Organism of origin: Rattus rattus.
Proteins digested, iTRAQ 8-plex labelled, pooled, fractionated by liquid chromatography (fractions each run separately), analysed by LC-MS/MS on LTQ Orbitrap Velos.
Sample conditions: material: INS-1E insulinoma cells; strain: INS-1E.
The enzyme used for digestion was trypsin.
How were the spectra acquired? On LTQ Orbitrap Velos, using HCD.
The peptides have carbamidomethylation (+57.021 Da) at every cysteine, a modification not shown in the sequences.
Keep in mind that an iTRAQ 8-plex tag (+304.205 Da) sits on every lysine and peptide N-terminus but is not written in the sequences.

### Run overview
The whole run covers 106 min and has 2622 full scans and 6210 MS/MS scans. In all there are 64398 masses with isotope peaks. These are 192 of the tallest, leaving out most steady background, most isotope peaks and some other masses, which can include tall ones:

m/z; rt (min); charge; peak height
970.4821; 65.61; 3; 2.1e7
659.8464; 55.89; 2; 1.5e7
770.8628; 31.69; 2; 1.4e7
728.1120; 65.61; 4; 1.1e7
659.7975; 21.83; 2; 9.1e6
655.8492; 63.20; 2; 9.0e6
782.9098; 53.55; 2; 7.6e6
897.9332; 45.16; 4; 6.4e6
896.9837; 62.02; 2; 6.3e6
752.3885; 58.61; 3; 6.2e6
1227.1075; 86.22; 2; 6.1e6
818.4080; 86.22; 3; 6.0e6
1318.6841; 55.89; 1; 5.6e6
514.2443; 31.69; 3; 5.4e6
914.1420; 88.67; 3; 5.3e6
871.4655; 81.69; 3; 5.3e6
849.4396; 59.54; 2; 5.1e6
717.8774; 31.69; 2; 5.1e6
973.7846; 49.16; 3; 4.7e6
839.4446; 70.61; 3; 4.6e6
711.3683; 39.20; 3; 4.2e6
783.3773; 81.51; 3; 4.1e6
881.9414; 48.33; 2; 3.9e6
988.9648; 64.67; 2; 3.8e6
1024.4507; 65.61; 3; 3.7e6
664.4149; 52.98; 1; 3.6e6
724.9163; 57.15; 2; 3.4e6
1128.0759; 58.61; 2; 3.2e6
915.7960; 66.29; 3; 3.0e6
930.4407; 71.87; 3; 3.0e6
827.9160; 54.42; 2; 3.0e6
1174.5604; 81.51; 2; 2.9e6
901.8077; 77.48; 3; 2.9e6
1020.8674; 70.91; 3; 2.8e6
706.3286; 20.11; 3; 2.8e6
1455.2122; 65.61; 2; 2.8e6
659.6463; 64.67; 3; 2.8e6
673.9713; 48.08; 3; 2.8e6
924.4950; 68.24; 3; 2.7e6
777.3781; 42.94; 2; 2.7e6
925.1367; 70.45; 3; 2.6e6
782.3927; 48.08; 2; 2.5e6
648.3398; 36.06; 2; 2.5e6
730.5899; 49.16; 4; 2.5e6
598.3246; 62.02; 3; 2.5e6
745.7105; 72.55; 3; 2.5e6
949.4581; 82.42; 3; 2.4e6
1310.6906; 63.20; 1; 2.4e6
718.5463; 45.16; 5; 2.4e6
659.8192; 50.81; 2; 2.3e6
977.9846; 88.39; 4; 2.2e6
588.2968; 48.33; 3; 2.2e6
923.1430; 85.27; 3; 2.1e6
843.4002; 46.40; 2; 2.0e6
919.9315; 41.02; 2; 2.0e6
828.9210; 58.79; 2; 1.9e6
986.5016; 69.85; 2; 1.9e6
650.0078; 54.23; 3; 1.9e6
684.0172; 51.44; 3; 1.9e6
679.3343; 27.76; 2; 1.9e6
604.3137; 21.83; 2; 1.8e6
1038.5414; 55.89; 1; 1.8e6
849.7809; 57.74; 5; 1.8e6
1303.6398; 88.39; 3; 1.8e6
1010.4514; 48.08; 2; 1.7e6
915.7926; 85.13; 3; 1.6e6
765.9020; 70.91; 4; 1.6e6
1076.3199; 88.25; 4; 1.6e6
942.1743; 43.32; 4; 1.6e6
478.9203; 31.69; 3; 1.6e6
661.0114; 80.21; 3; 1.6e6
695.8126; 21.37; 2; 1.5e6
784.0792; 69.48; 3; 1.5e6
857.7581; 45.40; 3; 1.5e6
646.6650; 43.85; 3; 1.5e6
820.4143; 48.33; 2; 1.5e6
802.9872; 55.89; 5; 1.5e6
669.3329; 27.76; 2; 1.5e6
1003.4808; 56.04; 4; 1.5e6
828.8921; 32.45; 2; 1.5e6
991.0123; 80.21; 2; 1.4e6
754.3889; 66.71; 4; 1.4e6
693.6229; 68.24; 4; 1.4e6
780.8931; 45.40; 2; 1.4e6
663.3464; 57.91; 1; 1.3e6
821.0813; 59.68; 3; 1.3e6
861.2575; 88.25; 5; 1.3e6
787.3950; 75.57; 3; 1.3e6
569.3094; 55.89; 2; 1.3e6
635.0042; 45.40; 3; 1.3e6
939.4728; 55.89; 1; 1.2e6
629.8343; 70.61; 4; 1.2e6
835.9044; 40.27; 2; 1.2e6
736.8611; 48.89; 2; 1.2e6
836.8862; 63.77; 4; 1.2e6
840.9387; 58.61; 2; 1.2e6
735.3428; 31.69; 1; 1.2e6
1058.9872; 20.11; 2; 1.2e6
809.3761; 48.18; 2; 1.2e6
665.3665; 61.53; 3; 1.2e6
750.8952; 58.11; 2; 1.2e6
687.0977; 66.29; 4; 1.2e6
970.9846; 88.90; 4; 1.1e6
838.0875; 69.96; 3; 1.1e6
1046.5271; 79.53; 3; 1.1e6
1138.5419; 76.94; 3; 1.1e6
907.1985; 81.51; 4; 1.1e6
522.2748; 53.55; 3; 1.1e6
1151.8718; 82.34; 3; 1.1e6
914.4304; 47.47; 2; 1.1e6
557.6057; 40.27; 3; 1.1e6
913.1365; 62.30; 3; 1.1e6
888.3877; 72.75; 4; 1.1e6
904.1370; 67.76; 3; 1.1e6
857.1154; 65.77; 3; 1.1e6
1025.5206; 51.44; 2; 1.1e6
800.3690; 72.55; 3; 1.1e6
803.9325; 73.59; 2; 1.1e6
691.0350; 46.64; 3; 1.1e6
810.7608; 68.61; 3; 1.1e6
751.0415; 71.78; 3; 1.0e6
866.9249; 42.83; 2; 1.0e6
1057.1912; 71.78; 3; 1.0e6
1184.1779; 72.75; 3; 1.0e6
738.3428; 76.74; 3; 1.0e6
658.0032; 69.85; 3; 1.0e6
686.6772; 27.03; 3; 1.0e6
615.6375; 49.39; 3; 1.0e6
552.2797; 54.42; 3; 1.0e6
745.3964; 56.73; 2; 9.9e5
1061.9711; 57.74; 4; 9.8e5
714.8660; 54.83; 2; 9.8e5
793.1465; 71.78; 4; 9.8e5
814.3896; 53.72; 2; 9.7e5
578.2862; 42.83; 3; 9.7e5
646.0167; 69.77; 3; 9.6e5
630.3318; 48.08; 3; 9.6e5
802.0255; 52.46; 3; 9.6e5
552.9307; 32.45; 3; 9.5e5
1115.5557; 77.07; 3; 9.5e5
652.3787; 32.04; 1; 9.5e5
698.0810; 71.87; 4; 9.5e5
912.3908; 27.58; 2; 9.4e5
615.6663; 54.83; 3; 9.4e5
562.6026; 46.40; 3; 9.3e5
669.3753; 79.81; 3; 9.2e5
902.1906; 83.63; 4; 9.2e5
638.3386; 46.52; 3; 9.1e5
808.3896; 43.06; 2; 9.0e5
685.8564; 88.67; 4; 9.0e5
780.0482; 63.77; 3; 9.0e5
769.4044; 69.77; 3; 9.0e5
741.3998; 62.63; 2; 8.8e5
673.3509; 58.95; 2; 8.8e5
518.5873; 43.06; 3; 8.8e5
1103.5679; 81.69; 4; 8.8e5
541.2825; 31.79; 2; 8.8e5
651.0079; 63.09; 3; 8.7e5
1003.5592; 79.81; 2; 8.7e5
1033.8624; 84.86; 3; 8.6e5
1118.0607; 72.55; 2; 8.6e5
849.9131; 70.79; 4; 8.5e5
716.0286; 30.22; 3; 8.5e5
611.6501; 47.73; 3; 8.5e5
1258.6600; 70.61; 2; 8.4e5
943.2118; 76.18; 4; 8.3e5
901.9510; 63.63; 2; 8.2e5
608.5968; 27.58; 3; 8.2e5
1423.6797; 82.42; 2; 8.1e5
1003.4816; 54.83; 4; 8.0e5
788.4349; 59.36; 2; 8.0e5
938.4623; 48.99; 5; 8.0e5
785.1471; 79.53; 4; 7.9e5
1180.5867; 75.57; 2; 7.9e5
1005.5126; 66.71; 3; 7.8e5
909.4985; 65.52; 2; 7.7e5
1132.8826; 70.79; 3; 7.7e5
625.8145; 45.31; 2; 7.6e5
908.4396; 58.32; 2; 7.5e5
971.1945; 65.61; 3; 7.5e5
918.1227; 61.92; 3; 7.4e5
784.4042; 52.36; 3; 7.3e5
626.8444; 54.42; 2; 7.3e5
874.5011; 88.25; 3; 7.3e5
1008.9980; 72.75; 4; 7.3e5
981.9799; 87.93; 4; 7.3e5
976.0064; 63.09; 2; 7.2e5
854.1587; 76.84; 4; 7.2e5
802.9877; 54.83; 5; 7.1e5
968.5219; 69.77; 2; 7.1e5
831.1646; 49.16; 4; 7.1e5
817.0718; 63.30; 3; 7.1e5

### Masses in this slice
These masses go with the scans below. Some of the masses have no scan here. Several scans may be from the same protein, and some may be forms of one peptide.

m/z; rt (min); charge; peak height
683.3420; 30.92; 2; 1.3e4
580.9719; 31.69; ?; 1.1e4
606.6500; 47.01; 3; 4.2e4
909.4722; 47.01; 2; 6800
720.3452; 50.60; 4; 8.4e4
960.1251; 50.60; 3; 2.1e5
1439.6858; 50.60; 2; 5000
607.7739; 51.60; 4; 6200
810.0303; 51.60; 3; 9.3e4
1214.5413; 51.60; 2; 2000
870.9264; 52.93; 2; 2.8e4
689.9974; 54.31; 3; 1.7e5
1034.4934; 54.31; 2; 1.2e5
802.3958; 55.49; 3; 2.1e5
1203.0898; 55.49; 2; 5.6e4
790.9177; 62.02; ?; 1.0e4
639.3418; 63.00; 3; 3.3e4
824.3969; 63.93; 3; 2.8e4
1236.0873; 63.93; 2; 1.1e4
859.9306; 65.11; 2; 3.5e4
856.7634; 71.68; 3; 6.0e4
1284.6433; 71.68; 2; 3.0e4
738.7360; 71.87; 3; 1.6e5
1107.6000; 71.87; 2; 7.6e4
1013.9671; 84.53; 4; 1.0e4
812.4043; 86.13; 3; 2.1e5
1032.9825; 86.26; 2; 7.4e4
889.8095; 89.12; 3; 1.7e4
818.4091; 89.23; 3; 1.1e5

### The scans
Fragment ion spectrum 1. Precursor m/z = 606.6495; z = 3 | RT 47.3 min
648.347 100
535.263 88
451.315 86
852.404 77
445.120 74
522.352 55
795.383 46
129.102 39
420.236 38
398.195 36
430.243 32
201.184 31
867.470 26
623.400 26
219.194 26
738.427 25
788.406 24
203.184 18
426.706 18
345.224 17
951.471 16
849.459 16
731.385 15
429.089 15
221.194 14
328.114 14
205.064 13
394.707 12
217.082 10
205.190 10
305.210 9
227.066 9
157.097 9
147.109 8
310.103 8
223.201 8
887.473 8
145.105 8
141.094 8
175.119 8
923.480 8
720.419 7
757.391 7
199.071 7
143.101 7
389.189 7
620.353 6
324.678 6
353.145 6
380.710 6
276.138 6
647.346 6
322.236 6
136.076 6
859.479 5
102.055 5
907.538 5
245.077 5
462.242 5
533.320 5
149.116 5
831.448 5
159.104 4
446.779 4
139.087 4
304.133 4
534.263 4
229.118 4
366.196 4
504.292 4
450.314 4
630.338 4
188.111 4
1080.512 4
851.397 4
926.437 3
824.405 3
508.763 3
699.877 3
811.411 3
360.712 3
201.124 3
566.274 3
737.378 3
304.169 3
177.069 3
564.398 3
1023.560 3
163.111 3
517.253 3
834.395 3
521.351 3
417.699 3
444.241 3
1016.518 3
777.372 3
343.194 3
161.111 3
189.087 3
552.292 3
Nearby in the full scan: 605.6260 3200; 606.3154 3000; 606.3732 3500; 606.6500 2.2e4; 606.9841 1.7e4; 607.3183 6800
Ions assigned: 451.32 = y1 +K, 522.35 = y2 +A, 623.40 = y3 +T, 738.43 = y4 +D, 867.47 = y5 +E, 1023.56 = y7 +GV, 420.24 = b1 +D, 535.26 = b2 +D, 648.35 = b3 +L, 795.38 = b4 +M[+15.9949], 852.40 = b5 +G, 951.47 = b6 +V, 1080.51 = b7 +E, 720.42 = y4-H2O, 360.71 = y4-H2O^2, 849.46 = y5-H2O, 517.25 = b2-H2O, 630.34 = b3-H2O, 731.39 = b4-CH4SO, 777.37 = b4-H2O, 788.41 = b5-CH4SO, 834.40 = b5-H2O, 887.47 = b6-CH4SO, 1016.52 = b7-CH4SO, 620.35 = a3, 824.41 = a5, 923.48 = a6, 129.10 = internal-GV-CO, 157.10 = internal-GV, 177.07 = internal-M[+15.9949]G-CO, 189.09 = internal-DT-CO, 199.07 = internal-DT-H2O, 201.12 = internal-DL-CO, 205.06 = internal-M[+15.9949]G, 217.08 = internal-DT, 227.07 = internal-ED-H2O, 229.12 = internal-DL, 245.08 = internal-ED, 304.13 = internal-M[+15.9949]GV, 102.06 = imm E, 305.21 = intact tag
Likeliest peptide: DDLM[+15.9949]GVEDTAK
Confidence in the match: 0.99
Source protein: Vacuolar protein sorting-associated protein 52 homolog (Vps52, O55166, Rattus norvegicus)

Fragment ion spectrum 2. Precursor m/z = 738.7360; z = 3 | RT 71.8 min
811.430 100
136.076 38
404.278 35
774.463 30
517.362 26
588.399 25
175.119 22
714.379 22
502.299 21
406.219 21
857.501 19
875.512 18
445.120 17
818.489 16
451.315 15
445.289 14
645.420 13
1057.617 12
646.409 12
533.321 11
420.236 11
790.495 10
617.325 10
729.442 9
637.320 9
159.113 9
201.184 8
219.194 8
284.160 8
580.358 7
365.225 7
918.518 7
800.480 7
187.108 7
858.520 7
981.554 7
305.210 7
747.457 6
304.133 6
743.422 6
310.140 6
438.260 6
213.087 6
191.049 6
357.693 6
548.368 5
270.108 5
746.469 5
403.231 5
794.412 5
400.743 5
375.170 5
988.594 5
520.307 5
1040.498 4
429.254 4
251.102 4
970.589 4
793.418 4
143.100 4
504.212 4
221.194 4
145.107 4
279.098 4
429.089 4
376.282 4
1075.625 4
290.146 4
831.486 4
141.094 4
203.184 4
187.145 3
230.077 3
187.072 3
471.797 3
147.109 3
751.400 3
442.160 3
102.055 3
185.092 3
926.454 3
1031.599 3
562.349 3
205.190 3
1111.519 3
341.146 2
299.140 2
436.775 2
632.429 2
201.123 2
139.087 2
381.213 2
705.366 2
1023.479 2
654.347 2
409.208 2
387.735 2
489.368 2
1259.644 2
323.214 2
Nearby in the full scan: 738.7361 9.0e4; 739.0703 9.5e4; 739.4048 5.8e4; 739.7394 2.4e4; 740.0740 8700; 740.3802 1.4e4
Ions assigned: 175.12 = y1 +R, 290.15 = y2 +D, 403.23 = y3 +L, 502.30 = y4 +V, 617.33 = y5 +D, 714.38 = y6 +P, 357.69 = y6^2, 811.43 = y7 +P, 406.22 = y7^2, 926.45 = y8 +D, 1040.50 = y9 +N, 404.28 = b1 +V, 517.36 = b2 +L, 588.40 = b3 +A, 645.42 = b4 +G, 774.46 = b5 +E, 875.51 = b6 +T, 988.59 = b7 +L, 1075.63 = b8 +S, 793.42 = y7-H2O, 794.41 = y7-NH3, 1023.48 = y9-NH3, 857.50 = b6-H2O, 970.59 = b7-H2O, 1057.62 = b8-H2O, 376.28 = a1, 489.37 = a2, 746.47 = a5, 159.11 = internal-SV-CO, 185.09 = internal-DP-CO, 187.07 = internal-GE, 187.11 = internal-SV, 201.12 = internal-LS, 213.09 = internal-DP, 230.08 = internal-ND, 310.14 = internal-DPP, 409.21 = internal-PPDV, 637.32 = internal-PPDVLD, 102.06 = imm E, 305.21 = intact tag
Likeliest peptide: VLAGETLSVNDPPDVLDR
Confidence in the match: 0.99
Source protein: Interleukin enhancer-binding factor 3 (Ilf3, Q9JIL3, Rattus norvegicus)

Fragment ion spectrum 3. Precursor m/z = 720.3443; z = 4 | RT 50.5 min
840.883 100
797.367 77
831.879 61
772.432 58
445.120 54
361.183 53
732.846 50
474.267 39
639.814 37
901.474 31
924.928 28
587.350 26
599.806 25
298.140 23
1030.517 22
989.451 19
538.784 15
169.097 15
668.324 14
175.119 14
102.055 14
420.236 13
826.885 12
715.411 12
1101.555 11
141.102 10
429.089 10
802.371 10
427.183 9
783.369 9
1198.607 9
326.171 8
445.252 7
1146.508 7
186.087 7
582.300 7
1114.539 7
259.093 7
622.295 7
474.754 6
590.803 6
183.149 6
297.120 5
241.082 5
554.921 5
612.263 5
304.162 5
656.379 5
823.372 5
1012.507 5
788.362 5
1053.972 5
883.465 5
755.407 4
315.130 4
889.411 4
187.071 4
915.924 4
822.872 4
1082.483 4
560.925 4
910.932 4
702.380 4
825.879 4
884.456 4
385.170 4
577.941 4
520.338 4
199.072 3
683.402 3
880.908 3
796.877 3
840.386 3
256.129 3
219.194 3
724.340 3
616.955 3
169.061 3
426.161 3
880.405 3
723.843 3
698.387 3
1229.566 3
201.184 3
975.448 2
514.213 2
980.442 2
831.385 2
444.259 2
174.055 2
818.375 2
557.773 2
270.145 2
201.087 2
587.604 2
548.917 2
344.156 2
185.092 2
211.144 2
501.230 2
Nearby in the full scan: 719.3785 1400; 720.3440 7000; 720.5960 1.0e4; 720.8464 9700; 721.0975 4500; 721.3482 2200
Ions assigned: 175.12 = y1 +R, 304.16 = y2 +E, 361.18 = y3 +G, 474.27 = y4 +L, 587.35 = y5 +L, 715.41 = y6 +Q, 772.43 = y7 +G, 901.47 = y8 +E, 1030.52 = y9 +E, 1101.56 = y10 +A, 1198.61 = y11 +P, 599.81 = y11^2, 420.24 = b1 +D, 622.30 = b3 +SD, 474.75 = b6^2 +RVA, 538.78 = b7^2 +Q, 582.30 = b8^2 +S, 639.81 = b9^2 +D, 668.32 = b10^2 +G, 732.85 = b11^2 +E, 797.37 = b12^2 +E, 840.88 = b13^2 +S, 889.41 = b14^2 +P, 924.93 = b15^2 +A, 989.45 = b16^2 +E, 1053.97 = b17^2 +E, 1082.48 = b18^2 +G, 1146.51 = b19^2 +Q, 344.16 = y3-NH3, 698.39 = y6-NH3, 755.41 = y7-NH3, 883.47 = y8-H2O, 884.46 = y8-NH3, 1012.51 = y9-H2O, 590.80 = y11-H2O^2, 723.84 = b11-H2O^2, 724.34 = b11-NH3^2, 788.36 = b12-H2O^2, 831.88 = b13-H2O^2, 880.41 = b14-H2O^2, 915.92 = b15-H2O^2, 980.44 = b16-H2O^2, 141.10 = internal-PA-CO, 169.06 = internal-GE-H2O, 169.10 = internal-PA, 185.09 = internal-SP, 186.09 = internal-GQ, 187.07 = internal-GE, 201.09 = internal-AE, 241.08 = internal-EE-H2O, 256.13 = internal-SPA, 259.09 = internal-EE, 297.12 = internal-EGQ-H2O, 298.14 = internal-PAE, 315.13 = internal-EGQ, 385.17 = internal-ESPA, 427.18 = internal-PAEE, 612.26 = internal-PAEEGQ, 102.06 = imm E, 880.91 = b14-H2O^2 M+1
Likeliest peptide: DSDRVAQSDGEESPAEEGQLLGER
Confidence in the match: 0.99
Source protein: Protein transport protein Sec31A (Sec31a, Q9Z2Q1, Rattus norvegicus)

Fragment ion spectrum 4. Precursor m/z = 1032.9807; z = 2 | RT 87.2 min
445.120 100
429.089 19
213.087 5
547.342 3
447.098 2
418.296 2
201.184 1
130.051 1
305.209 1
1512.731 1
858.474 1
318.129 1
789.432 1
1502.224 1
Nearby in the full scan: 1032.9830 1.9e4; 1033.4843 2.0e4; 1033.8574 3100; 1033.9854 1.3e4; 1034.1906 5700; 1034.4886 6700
Ions assigned: nothing assigned
Likeliest peptide: unassigned

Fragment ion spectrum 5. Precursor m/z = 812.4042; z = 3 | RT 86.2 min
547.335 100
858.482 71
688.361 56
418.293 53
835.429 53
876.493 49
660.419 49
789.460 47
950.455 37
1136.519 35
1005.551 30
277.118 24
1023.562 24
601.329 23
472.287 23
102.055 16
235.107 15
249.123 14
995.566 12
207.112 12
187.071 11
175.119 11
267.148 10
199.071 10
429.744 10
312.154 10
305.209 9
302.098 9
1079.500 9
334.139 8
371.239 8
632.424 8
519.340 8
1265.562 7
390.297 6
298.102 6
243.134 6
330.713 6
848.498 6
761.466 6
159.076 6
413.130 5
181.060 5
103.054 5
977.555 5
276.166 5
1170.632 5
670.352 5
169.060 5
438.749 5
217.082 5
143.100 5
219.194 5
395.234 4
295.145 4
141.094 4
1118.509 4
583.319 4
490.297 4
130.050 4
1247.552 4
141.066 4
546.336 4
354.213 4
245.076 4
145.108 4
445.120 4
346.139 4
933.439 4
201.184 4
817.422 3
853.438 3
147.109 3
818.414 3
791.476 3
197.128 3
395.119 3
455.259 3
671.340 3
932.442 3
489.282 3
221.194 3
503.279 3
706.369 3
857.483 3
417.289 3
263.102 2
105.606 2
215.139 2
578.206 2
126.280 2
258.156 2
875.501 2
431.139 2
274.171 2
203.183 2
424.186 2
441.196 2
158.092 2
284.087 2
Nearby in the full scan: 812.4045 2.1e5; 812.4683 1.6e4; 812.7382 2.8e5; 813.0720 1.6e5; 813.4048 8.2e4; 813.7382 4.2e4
Ions assigned: nothing assigned
Likeliest peptide: unknown

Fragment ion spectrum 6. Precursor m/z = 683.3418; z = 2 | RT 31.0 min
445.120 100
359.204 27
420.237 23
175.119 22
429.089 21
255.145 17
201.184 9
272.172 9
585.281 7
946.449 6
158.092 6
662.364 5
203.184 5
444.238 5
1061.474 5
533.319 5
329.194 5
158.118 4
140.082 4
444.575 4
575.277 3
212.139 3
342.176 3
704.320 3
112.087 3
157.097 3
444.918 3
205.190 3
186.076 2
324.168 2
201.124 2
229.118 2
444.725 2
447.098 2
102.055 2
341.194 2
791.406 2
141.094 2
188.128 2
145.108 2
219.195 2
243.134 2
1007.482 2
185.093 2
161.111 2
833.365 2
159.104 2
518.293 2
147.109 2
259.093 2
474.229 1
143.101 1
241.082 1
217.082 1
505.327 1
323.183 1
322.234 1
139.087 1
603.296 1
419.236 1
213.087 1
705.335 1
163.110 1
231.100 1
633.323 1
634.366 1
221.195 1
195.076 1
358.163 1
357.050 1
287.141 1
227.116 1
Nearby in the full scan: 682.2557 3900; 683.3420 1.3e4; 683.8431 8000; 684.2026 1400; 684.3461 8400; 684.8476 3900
Ions assigned: 175.12 = y1 +R, 272.17 = y2 +P, 359.20 = y3 +S, 474.23 = y4 +D, 575.28 = y5 +T, 704.32 = y6 +E, 833.37 = y7 +E, 946.45 = y8 +L, 420.24 = b1 +D, 533.32 = b2 +L, 662.36 = b3 +E, 791.41 = b4 +E, 1007.48 = b6 +TD, 158.09 = y1-NH3, 255.15 = y2-NH3, 341.19 = y3-H2O, 342.18 = y3-NH3, 505.33 = a2, 634.37 = a3, 102.06 = imm E, 112.09 = imm R-NH3, 705.34 = y6 M+1
Likeliest peptide: DLEETDSPR
Confidence in the match: 0.99
Source protein: Rab11 family-interacting protein 3 (Rab11fip3, A0A8I6GLH8, Rattus norvegicus)

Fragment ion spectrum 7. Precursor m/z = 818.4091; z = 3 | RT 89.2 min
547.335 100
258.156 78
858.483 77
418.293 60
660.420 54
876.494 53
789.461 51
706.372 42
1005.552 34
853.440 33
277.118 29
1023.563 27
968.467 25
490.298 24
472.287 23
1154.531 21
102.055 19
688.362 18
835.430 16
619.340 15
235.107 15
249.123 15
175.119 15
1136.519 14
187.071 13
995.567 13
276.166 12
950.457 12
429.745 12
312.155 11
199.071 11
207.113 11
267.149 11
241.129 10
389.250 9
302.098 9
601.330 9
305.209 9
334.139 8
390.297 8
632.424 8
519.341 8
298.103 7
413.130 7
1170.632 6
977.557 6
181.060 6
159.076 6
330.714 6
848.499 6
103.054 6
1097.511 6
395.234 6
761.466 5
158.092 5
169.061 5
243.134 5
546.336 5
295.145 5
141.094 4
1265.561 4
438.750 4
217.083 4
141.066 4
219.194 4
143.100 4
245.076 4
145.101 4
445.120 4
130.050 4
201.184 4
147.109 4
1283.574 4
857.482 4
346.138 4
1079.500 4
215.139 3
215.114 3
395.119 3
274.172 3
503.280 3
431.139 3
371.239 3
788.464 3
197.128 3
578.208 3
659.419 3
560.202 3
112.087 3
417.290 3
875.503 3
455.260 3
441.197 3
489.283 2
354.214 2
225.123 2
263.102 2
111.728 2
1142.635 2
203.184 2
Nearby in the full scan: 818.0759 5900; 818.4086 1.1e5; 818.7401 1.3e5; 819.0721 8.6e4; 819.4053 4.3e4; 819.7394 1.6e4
Ions assigned: 175.12 = y1 +R, 276.17 = y2 +T, 389.25 = y3 +L, 490.30 = y4 +T, 619.34 = y5 +E, 706.37 = y6 +S, 853.44 = y7 +F, 968.47 = y8 +D, 1097.51 = y9 +E, 1154.53 = y10 +G, 1283.57 = y11 +E, 418.29 = b1 +I, 547.34 = b2 +E, 660.42 = b3 +I, 789.46 = b4 +E, 876.49 = b5 +S, 1023.56 = b6 +F, 1170.63 = b7 +F, 158.09 = y1-NH3, 258.16 = y2-H2O, 371.24 = y3-H2O, 472.29 = y4-H2O, 601.33 = y5-H2O, 688.36 = y6-H2O, 835.43 = y7-H2O, 950.46 = y8-H2O, 1079.50 = y9-H2O, 1136.52 = y10-H2O, 1265.56 = y11-H2O, 858.48 = b5-H2O, 1005.55 = b6-H2O, 390.30 = a1, 519.34 = a2, 632.42 = a3, 761.47 = a4, 848.50 = a5, 995.57 = a6, 1142.64 = a7, 159.08 = internal-EG-CO, 169.06 = internal-EG-H2O, 187.07 = internal-EG, 197.13 = internal-TL-H2O, 199.07 = internal-ES-H2O, 207.11 = internal-SF-CO, 215.14 = internal-TL, 217.08 = internal-ES, 225.12 = internal-EI-H2O, 235.11 = internal-SF, 243.13 = internal-EI, 245.08 = internal-ED, 249.12 = internal-FE-CO, 263.10 = internal-DF, 267.15 = internal-FF-CO, 277.12 = internal-FE, 295.15 = internal-FF, 302.10 = internal-GED, 334.14 = internal-FEG, 431.14 = internal-EGED, 102.06 = imm E, 112.09 = imm R-NH3, 305.21 = intact tag
Likeliest peptide: IEIESFFEGEDFSETLTR
Confidence in the match: 0.90
Source protein: Endoplasmic reticulum chaperone BiP (Hspa5, P06761, Rattus norvegicus)

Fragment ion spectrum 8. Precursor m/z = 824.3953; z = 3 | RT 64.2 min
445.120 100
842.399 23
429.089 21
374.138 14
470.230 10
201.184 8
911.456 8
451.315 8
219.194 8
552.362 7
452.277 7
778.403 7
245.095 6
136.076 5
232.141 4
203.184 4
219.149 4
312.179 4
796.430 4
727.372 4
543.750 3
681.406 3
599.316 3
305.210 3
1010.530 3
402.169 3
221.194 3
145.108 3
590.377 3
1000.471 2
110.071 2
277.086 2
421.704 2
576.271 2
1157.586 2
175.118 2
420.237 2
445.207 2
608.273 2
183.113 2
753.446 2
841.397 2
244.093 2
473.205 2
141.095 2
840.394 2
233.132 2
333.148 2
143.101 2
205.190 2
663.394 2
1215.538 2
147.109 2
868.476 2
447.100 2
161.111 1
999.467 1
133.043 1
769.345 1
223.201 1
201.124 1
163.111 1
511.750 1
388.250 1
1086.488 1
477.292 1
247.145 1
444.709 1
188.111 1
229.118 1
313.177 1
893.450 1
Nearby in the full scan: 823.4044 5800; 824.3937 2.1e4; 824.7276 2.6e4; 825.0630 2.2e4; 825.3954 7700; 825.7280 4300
Ions assigned: 451.32 = y1 +K, 552.36 = y2 +T, 681.41 = y3 +E, 796.43 = y4 +D, 911.46 = y5 +D, 1010.53 = y6 +V, 1157.59 = y7 +F, 452.28 = b1 +F, 599.32 = b2 +M[+15.9949], 727.37 = b3 +Q, 842.40 = b4 +D, 1086.49 = b6 +PM[+15.9949], 1215.54 = b7 +E, 663.39 = y3-H2O, 893.45 = y5-H2O, 778.40 = b4-CH4SO, 374.14 = internal-PM[+15.9949]E, 473.21 = internal-PM[+15.9949]EV, 305.21 = intact tag
Likeliest peptide: FM[+15.9949]QDPM[+15.9949]EVFVDDETK
Confidence in the match: 0.90
Source protein: ATP-dependent RNA helicase DDX39A (Ddx39a, Q5U216, Rattus norvegicus)

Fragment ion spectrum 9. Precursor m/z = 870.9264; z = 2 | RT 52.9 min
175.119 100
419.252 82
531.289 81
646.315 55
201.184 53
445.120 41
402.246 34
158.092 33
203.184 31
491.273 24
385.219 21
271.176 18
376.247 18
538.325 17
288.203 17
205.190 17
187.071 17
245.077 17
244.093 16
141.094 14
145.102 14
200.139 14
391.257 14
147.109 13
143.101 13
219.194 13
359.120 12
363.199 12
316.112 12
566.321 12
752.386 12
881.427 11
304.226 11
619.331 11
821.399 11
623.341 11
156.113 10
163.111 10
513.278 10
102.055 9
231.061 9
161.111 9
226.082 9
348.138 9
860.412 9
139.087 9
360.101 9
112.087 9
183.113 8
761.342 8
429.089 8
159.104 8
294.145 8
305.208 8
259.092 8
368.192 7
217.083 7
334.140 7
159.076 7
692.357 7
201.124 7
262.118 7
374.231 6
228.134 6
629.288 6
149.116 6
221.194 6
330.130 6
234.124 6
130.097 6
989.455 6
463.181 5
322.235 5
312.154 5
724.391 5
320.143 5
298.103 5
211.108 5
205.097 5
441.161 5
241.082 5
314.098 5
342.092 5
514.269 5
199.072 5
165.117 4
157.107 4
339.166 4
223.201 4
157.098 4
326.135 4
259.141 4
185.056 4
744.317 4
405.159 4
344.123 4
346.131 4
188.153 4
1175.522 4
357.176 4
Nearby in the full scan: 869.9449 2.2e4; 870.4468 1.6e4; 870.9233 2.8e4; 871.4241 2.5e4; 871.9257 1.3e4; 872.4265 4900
Ions assigned: 175.12 = y1 +R, 288.20 = y2 +L, 402.25 = y3 +N, 531.29 = y4 +E, 646.32 = y5 +D, 761.34 = y6 +D, 860.41 = y7 +V, 989.46 = y8 +E, 1175.52 = y10 +GE, 419.25 = b1 +N, 566.32 = b2 +F, 623.34 = b3 +G, 752.39 = b4 +E, 881.43 = b5 +E, 157.11 = y1-H2O, 158.09 = y1-NH3, 271.18 = y2-NH3, 385.22 = y3-NH3, 513.28 = y4-H2O, 629.29 = y5-NH3, 744.32 = y6-NH3, 391.26 = a1, 538.33 = a2, 724.39 = a4, 159.08 = internal-GE-CO, 187.07 = internal-GE, 200.14 = internal-NL-CO, 205.10 = internal-FG, 217.08 = internal-DE-CO, 226.08 = internal-EN-H2O, 228.13 = internal-NL, 231.06 = internal-DD, 241.08 = internal-EE-H2O, 244.09 = internal-EN, 245.08 = internal-DE, 259.09 = internal-EE, 298.10 = internal-GEE-H2O, 316.11 = internal-GEE, 330.13 = internal-VDD, 334.14 = internal-FGE, 339.17 = internal-ENL-H2O, 342.09 = internal-DDE-H2O, 357.18 = internal-ENL, 359.12 = internal-DEN, 360.10 = internal-DDE, 463.18 = internal-FGEE, 102.06 = imm E, 112.09 = imm R-NH3, 305.21 = intact tag
Likeliest peptide: NFGEEVDDENLR
Confidence in the match: 0.90
Source protein: Polyadenylate-binding protein (Pabpc4, G3V9N0, Rattus norvegicus)

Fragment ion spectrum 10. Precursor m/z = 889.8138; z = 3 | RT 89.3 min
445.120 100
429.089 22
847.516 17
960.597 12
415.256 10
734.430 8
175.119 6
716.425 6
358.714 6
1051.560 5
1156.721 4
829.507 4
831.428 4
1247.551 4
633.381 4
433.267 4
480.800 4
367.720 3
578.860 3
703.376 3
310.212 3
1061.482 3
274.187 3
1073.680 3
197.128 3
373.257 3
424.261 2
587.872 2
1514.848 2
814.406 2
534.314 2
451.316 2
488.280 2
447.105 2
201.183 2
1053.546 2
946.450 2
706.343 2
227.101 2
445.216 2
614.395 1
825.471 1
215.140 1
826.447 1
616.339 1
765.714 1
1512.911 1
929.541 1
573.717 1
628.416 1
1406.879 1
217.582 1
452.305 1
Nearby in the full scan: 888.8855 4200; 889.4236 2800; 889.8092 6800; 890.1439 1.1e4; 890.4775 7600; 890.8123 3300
Ions assigned: 175.12 = y1 +R, 274.19 = y2 +V, 373.26 = y3 +V, 488.28 = y4 +D, 616.34 = y5 +Q, 703.38 = y6 +S, 831.43 = y7 +Q, 946.45 = y8 +D, 1061.48 = y9 +D, 1247.55 = y11 +GE, 433.27 = b1 +Q, 534.31 = b2 +T, 633.38 = b3 +V, 734.43 = b4 +T, 847.52 = b5 +L, 960.60 = b6 +L, 1073.68 = b7 +L, 814.41 = y7-NH3, 716.43 = b4-H2O, 829.51 = b5-H2O, 1156.72 = b8-H2O, 415.26 = internal-TVTL
Likeliest peptide: QTVTLLLTVFGEDDQSQDVVR
Confidence in the match: 0.90
Source protein: E3 ubiquitin-protein ligase RNF170 (Rnf170, A6IVZ0, Rattus norvegicus)

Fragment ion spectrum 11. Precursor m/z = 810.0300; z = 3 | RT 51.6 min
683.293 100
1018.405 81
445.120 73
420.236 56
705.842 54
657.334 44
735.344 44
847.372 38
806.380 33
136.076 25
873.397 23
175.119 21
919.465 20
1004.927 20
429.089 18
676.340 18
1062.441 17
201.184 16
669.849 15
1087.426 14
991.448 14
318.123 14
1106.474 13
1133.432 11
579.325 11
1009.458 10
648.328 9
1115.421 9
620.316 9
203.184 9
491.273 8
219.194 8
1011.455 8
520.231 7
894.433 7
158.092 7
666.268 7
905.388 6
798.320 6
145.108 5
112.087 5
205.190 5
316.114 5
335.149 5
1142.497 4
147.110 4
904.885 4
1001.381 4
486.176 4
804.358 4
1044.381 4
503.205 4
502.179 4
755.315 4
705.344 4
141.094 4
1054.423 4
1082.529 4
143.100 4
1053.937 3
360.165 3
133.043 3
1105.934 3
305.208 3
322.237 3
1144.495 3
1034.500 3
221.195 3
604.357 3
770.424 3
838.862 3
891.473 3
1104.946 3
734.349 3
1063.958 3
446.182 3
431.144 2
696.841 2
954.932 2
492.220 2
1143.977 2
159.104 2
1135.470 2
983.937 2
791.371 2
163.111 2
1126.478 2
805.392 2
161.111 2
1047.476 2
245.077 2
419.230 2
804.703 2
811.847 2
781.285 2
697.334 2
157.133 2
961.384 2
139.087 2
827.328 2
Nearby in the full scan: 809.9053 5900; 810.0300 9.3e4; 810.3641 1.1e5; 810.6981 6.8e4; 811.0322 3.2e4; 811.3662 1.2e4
Ions assigned: 175.12 = y1 +R, 335.15 = y2 +C, 520.23 = y4 +GQ, 683.29 = y5 +Y, 798.32 = y6 +D, 961.38 = y7 +Y, 1018.41 = y8 +G, 1133.43 = y9 +N[+0.9840], 755.32 = y12^2 +YGR, 811.85 = y13^2 +I, 847.37 = y14^2 +A, 904.89 = y15^2 +D, 1004.93 = y17^2 +AE, 420.24 = b1 +D, 491.27 = b2 +A, 620.32 = b3 +E, 735.34 = b4 +D, 806.38 = b5 +A, 919.47 = b6 +I, 1082.53 = b7 +Y, 648.33 = b9^2 +GR, 705.84 = b10^2 +N[+0.9840], 734.35 = b11^2 +G, 873.40 = b13^2 +YD, 954.93 = b14^2 +Y, 1047.48 = b16^2 +GQ, 158.09 = y1-NH3, 318.12 = y2-NH3, 446.18 = y3-NH3, 503.21 = y4-NH3, 666.27 = y5-NH3, 781.29 = y6-NH3, 1001.38 = y8-NH3, 1115.42 = y9-H2O, 838.86 = y14-NH3^2, 696.84 = b10-H2O^2, 697.33 = b10-NH3^2, 891.47 = a6, 804.36 = prec-NH3^3, 245.08 = internal-ED, 316.11 = internal-AED, 492.22 = internal-YGRN[+0.9840], 112.09 = imm R-NH3, 133.04 = imm C(cam), 136.08 = imm Y, 305.21 = intact tag, 804.70 = prec-NH3^3 M+1, 905.39 = y15^2 M+1
Likeliest peptide: DAEDAIYGRN[+0.9840]GYDYGQCR
Confidence in the match: 0.99
Source protein: Serine/arginine-rich splicing factor 9 (Srsf9, Q5PPI1, Rattus norvegicus)

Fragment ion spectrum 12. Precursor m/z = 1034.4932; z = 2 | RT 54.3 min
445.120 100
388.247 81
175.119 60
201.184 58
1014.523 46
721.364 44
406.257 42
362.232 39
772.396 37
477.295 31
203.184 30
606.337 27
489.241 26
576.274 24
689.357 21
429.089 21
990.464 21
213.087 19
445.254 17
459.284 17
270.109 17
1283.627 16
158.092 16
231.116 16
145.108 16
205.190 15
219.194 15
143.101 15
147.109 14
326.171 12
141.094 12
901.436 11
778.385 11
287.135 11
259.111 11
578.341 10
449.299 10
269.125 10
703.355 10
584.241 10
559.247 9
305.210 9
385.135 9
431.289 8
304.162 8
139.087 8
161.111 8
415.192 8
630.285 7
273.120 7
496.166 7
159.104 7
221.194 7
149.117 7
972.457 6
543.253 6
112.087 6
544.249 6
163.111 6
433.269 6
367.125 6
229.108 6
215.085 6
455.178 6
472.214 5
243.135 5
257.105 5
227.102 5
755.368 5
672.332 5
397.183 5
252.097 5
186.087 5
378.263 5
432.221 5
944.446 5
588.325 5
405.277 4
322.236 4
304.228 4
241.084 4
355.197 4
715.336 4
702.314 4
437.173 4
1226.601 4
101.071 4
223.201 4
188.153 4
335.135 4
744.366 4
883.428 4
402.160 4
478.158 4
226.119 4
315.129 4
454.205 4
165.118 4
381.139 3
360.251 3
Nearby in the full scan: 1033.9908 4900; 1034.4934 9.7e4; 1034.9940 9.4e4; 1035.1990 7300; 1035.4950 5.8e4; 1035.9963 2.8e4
Ions assigned: 175.12 = y1 +R, 304.16 = y2 +E, 432.22 = y3 +Q, 489.24 = y4 +G, 576.27 = y5 +S, 689.36 = y6 +L, 406.26 = b1 +T, 477.30 = b2 +A, 606.34 = b3 +E, 721.36 = b4 +D, 778.39 = b5 +G, 990.46 = b7 +PD, 158.09 = y1-NH3, 287.14 = y2-NH3, 415.19 = y3-NH3, 472.21 = y4-NH3, 559.25 = y5-NH3, 672.33 = y6-NH3, 772.40 = y7-CH4SO, 901.44 = y8-CH4SO, 1014.52 = y9-CH4SO, 1226.60 = y11-CH4SO, 1283.63 = y12-CH4SO, 459.28 = b2-H2O, 588.33 = b3-H2O, 703.36 = b4-H2O, 972.46 = b7-H2O, 378.26 = a1, 449.30 = a2, 578.34 = a3, 270.11 = internal-DGP, 273.12 = internal-SGQ, 315.13 = internal-GQE, 326.17 = internal-PDL, 385.14 = internal-DGPD, 402.16 = internal-SGQE, 715.34 = internal-PDLEM[+15.9949]L, 101.07 = imm Q, 112.09 = imm R-NH3, 305.21 = intact tag
Likeliest peptide: TAEDGPDLEM[+15.9949]LSGQER
Confidence in the match: 0.99
Source protein: Peptidyl-prolyl cis-trans isomerase FKBP8 (Fkbp8, Q3B7U9, Rattus norvegicus)

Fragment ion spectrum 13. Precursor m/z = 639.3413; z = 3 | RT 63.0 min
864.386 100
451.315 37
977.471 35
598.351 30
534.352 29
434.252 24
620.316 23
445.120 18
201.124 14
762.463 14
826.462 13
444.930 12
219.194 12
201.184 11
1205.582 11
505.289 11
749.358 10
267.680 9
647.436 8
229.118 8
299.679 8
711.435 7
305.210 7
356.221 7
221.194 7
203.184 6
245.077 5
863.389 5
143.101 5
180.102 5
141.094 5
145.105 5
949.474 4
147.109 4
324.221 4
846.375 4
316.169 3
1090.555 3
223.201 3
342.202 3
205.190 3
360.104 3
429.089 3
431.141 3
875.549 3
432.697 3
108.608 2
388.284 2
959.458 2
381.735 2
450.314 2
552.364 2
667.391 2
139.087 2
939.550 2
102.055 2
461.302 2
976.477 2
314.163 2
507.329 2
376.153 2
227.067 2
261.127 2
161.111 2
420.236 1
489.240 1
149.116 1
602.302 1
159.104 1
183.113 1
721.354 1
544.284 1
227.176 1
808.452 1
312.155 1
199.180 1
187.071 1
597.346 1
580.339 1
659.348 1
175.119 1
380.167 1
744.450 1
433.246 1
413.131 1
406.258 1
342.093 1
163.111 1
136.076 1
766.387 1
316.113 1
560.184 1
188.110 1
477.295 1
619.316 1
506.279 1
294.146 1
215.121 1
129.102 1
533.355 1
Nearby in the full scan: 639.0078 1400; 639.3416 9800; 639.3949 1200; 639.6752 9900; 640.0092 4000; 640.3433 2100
Ions assigned: 451.32 = y1 +K, 598.35 = y2 +M[+15.9949], 299.68 = y2^2, 711.44 = y3 +I, 356.22 = y3^2, 826.46 = y4 +D, 939.55 = y5 +L, 434.25 = b1 +E, 505.29 = b2 +A, 620.32 = b3 +D, 749.36 = b4 +E, 864.39 = b5 +D, 977.47 = b6 +L, 1090.56 = b7 +L, 1205.58 = b8 +D, 534.35 = y2-CH4SO, 580.34 = y2-H2O, 267.68 = y2-CH4SO^2, 647.44 = y3-CH4SO, 324.22 = y3-CH4SO^2, 762.46 = y4-CH4SO, 808.45 = y4-H2O, 875.55 = y5-CH4SO, 602.30 = b3-H2O, 846.38 = b5-H2O, 959.46 = b6-H2O, 406.26 = a1, 477.30 = a2, 721.35 = a4, 949.47 = a6, 187.07 = internal-AD, 199.18 = internal-LL-CO, 201.12 = internal-DL-CO, 227.07 = internal-DE-H2O, 227.18 = internal-LL, 229.12 = internal-DL, 245.08 = internal-DE, 261.13 = internal-IM[+15.9949], 316.11 = internal-ADE, 342.09 = internal-DED-H2O, 342.20 = internal-DLL, 360.10 = internal-DED, 376.15 = internal-DIM[+15.9949], 431.14 = internal-ADED, 489.24 = internal-LDIM[+15.9949], 102.06 = imm E, 305.21 = intact tag
Likeliest peptide: EADEDLLDIM[+15.9949]K
Confidence in the match: 0.99
Source protein: Similar to TatD DNase domain containing 2 (Tatdn2, A6IBT8, Rattus norvegicus)

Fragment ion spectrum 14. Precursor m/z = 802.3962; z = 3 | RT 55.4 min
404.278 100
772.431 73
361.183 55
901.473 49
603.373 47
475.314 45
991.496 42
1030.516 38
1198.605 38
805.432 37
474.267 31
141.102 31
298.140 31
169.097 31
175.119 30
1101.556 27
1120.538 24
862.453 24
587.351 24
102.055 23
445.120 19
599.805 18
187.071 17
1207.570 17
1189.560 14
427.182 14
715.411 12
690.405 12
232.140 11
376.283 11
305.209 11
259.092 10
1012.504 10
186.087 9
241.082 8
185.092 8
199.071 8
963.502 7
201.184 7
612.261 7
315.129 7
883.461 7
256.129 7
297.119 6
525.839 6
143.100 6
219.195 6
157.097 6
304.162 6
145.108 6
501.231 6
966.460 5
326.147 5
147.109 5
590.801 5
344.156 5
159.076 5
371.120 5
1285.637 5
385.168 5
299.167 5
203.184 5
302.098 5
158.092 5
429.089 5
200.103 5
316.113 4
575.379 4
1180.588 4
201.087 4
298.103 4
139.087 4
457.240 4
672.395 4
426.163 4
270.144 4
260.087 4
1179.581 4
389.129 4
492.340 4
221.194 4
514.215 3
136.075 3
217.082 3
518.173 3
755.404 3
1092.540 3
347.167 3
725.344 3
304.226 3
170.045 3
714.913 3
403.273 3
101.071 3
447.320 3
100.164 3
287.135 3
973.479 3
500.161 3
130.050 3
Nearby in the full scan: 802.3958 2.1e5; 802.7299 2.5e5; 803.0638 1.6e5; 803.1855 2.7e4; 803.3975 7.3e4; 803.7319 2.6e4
Compared with scan 3, the neutral mass is about 473.18 Da lighter. Recurring here: scan 3's y5, y6, y7, y8, y9, y10, y11 and y11^2.
Ions assigned: 175.12 = y1 +R, 304.16 = y2 +E, 361.18 = y3 +G, 474.27 = y4 +L, 587.35 = y5 +L, 715.41 = y6 +Q, 772.43 = y7 +G, 901.47 = y8 +E, 1030.52 = y9 +E, 1101.56 = y10 +A, 1198.61 = y11 +P, 599.81 = y11^2, 1285.64 = y12 +S, 404.28 = b1 +V, 475.31 = b2 +A, 603.37 = b3 +Q, 690.41 = b4 +S, 805.43 = b5 +D, 862.45 = b6 +G, 991.50 = b7 +E, 1120.54 = b8 +E, 1207.57 = b9 +S, 158.09 = y1-NH3, 287.14 = y2-NH3, 344.16 = y3-NH3, 457.24 = y4-NH3, 755.40 = y7-NH3, 883.46 = y8-H2O, 1012.50 = y9-H2O, 1180.59 = y11-H2O, 590.80 = y11-H2O^2, 672.40 = b4-H2O, 973.48 = b7-H2O, 1189.56 = b9-H2O, 376.28 = a1, 447.32 = a2, 575.38 = a3, 963.50 = a7, 1092.54 = a8, 1179.58 = a9, 141.10 = internal-PA-CO, 157.10 = internal-SP-CO, 159.08 = internal-GE-CO, 169.10 = internal-PA, 185.09 = internal-SP, 186.09 = internal-GQ, 187.07 = internal-GE, 199.07 = internal-ES-H2O, 200.10 = internal-AQ, 201.09 = internal-AE, 217.08 = internal-ES, 241.08 = internal-EE-H2O, 256.13 = internal-SPA, 259.09 = internal-EE, 260.09 = internal-SDG, 297.12 = internal-EGQ-H2O, 298.10 = internal-GEE-H2O, 298.14 = internal-PAE, 299.17 = internal-GQL, 302.10 = internal-DGE, 315.13 = internal-EGQ, 316.11 = internal-GEE, 385.17 = internal-ESPA, 389.13 = internal-SDGE, 427.18 = internal-PAEE, 612.26 = internal-PAEEGQ, 101.07 = imm Q, 102.06 = imm E, 305.21 = intact tag
Likeliest peptide: VAQSDGEESPAEEGQLLGER
Confidence in the match: 0.99
Source protein: Protein transport protein Sec31A (Sec31a, Q9Z2Q1, Rattus norvegicus)

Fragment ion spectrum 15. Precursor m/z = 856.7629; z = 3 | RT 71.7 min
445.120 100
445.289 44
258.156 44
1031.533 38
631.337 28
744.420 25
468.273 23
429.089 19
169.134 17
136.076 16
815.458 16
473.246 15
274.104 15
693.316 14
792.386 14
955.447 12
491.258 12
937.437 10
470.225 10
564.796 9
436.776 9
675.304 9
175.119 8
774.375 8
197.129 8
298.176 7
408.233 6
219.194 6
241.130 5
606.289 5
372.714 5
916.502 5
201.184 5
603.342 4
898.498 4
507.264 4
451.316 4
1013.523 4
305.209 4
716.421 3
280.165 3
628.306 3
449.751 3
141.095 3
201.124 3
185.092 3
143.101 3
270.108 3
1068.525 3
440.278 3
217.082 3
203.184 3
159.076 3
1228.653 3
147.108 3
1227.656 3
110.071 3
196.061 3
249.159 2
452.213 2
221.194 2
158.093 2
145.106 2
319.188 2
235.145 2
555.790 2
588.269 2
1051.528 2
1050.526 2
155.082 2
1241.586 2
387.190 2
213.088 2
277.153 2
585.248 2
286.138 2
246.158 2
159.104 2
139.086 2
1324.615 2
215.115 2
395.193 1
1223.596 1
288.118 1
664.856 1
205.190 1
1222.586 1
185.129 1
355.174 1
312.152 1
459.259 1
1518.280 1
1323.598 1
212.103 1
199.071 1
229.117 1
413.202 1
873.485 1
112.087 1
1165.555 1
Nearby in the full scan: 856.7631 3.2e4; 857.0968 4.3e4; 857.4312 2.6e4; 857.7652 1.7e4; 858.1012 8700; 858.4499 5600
Ions assigned: 175.12 = y1 +R, 491.26 = y4 +TNT, 606.29 = y5 +D, 693.32 = y6 +S, 792.39 = y7 +V, 955.45 = y8 +Y, 1068.53 = y9 +L, 468.27 = b1 +Y, 631.34 = b2 +Y, 744.42 = b3 +L, 815.46 = b4 +A, 916.50 = b5 +T, 1031.53 = b6 +D, 1227.66 = b8 +PV, 158.09 = y1-NH3, 258.16 = y2-H2O, 473.25 = y4-H2O, 588.27 = y5-H2O, 675.30 = y6-H2O, 774.38 = y7-H2O, 937.44 = y8-H2O, 1050.53 = y9-H2O, 1165.56 = y10-H2O, 1222.59 = y11-H2O, 1323.60 = y12-H2O, 1324.62 = y12-NH3, 898.50 = b5-H2O, 1013.52 = b6-H2O, 440.28 = a1, 603.34 = a2, 716.42 = a3, 159.08 = internal-TG, 169.13 = internal-PV-CO, 185.09 = internal-DP-CO, 185.13 = internal-LA, 197.13 = internal-PV, 199.07 = internal-TD-H2O, 201.12 = internal-VT, 213.09 = internal-DP, 217.08 = internal-TD, 229.12 = internal-DL, 249.16 = internal-YL-CO, 270.11 = internal-ATD-H2O, 274.10 = internal-TGD, 277.15 = internal-YL, 280.17 = internal-PVT-H2O, 286.14 = internal-GDL, 288.12 = internal-ATD, 298.18 = internal-PVT, 312.15 = internal-DPV, 387.19 = internal-TGDL, 413.20 = internal-TDPV, 470.23 = internal-PVTGD, 112.09 = imm R-NH3, 136.08 = imm Y, 305.21 = intact tag, 1051.53 = y9-H2O M+1, 1223.60 = y11-H2O M+1, 1228.65 = b8 M+1
Likeliest peptide: YYLATDPVTGDLYVSDTNTR
Confidence in the match: 0.99
Source protein: Teneurin transmembrane protein 3 (Tenm3, A0ABK0M886, Rattus norvegicus)

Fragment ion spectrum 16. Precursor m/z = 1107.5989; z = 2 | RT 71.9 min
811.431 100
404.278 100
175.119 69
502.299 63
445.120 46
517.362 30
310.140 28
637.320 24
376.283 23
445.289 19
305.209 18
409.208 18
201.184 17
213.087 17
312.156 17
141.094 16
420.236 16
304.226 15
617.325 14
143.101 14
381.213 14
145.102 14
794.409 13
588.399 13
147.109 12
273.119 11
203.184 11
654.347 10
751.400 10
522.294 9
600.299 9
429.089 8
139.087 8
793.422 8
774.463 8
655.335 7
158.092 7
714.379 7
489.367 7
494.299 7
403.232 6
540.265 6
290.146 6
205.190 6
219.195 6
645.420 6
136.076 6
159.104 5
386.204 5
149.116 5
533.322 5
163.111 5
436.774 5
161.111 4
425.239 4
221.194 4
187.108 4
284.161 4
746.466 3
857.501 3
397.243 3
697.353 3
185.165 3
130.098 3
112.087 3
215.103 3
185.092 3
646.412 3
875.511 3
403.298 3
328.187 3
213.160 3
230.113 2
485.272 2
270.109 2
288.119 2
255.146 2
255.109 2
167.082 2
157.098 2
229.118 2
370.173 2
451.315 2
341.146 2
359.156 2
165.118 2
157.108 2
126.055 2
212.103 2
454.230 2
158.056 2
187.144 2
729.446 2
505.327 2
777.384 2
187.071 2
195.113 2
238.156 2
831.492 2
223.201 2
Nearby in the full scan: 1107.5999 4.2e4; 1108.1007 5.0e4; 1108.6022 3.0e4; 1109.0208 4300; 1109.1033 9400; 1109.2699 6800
The same neutral mass as scan 2, at another charge and at about the same time. Recurring here: scan 2's b6, y1, y2, y3, y4, y5, y6 and y7.
Ions assigned: 175.12 = y1 +R, 290.15 = y2 +D, 403.23 = y3 +L, 502.30 = y4 +V, 617.33 = y5 +D, 714.38 = y6 +P, 811.43 = y7 +P, 404.28 = b1 +V, 517.36 = b2 +L, 588.40 = b3 +A, 645.42 = b4 +G, 774.46 = b5 +E, 875.51 = b6 +T, 157.11 = y1-H2O, 158.09 = y1-NH3, 273.12 = y2-NH3, 386.20 = y3-NH3, 485.27 = y4-NH3, 600.30 = y5-NH3, 697.35 = y6-NH3, 793.42 = y7-H2O, 794.41 = y7-NH3, 857.50 = b6-H2O, 376.28 = a1, 489.37 = a2, 746.47 = a5, 185.09 = internal-DP-CO, 185.17 = internal-VL-CO, 187.07 = internal-GE, 187.11 = internal-SV, 195.11 = internal-PP, 213.09 = internal-DP, 213.16 = internal-VL, 215.10 = internal-DV, 229.12 = internal-LD, 270.11 = internal-GET-H2O, 288.12 = internal-GET, 310.14 = internal-DPP, 312.16 = internal-PDV, 328.19 = internal-DVL, 359.16 = internal-AGET, 409.21 = internal-PPDV, 425.24 = internal-PDVL, 522.29 = internal-PPDVL, 540.27 = internal-PDVLD, 637.32 = internal-PPDVLD, 112.09 = imm R-NH3, 305.21 = intact tag, 646.41 = b4 M+1
Likeliest peptide: VLAGETLSVNDPPDVLDR
Confidence in the match: 0.99
Source protein: Interleukin enhancer-binding factor 3 (Ilf3, Q9JIL3, Rattus norvegicus)

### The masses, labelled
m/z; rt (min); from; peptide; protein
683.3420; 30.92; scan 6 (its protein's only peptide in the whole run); DLEETDSPR; Rab11fip3 (rests on one peptide)
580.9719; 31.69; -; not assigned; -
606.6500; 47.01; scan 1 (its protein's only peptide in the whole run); DDLM[+15.9949]GVEDTAK; Vps52 (rests on one peptide)
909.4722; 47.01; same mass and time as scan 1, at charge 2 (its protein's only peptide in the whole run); DDLM[+15.9949]GVEDTAK; Vps52 (rests on one peptide)
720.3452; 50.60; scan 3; DSDRVAQSDGEESPAEEGQLLGER; Sec31a
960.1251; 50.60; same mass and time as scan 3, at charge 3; DSDRVAQSDGEESPAEEGQLLGER; Sec31a
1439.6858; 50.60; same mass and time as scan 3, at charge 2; DSDRVAQSDGEESPAEEGQLLGER; Sec31a
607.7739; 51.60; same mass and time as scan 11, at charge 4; DAEDAIYGRN[+0.9840]GYDYGQCR; Srsf9
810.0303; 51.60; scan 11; DAEDAIYGRN[+0.9840]GYDYGQCR; Srsf9
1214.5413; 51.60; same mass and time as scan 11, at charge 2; DAEDAIYGRN[+0.9840]GYDYGQCR; Srsf9
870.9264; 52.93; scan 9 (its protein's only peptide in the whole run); NFGEEVDDENLR; Pabpc4 (rests on one peptide)
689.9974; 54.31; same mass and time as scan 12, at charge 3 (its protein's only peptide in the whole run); TAEDGPDLEM[+15.9949]LSGQER; Fkbp8 (rests on one peptide)
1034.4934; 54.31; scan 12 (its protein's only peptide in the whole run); TAEDGPDLEM[+15.9949]LSGQER; Fkbp8 (rests on one peptide)
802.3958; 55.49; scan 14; VAQSDGEESPAEEGQLLGER; Sec31a
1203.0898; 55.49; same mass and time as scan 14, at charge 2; VAQSDGEESPAEEGQLLGER; Sec31a
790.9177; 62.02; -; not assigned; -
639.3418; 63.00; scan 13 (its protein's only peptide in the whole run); EADEDLLDIM[+15.9949]K; Tatdn2 (rests on one peptide)
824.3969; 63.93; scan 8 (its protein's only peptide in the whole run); FM[+15.9949]QDPM[+15.9949]EVFVDDETK; Ddx39a (rests on one peptide)
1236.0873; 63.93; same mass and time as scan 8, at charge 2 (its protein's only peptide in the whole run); FM[+15.9949]QDPM[+15.9949]EVFVDDETK; Ddx39a (rests on one peptide)
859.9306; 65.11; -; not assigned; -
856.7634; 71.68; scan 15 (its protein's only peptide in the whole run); YYLATDPVTGDLYVSDTNTR; Tenm3 (rests on one peptide)
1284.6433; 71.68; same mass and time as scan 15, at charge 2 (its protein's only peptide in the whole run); YYLATDPVTGDLYVSDTNTR; Tenm3 (rests on one peptide)
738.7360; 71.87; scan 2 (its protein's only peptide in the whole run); VLAGETLSVNDPPDVLDR; Ilf3 (rests on one peptide)
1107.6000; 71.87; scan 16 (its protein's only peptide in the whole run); VLAGETLSVNDPPDVLDR; Ilf3 (rests on one peptide)
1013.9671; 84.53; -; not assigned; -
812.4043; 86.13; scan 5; not assigned; -
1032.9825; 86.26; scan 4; not assigned; -
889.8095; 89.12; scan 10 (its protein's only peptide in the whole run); QTVTLLLTVFGEDDQSQDVVR; Rnf170 (rests on one peptide)
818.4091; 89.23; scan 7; IEIESFFEGEDFSETLTR; Hspa5

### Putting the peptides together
- Scans 3 and 14: 2 peptides of Protein transport protein Sec31A (Sec31a, Q9Z2Q1, Rattus norvegicus). These scans cover residues 519-542 of its 1249 residues.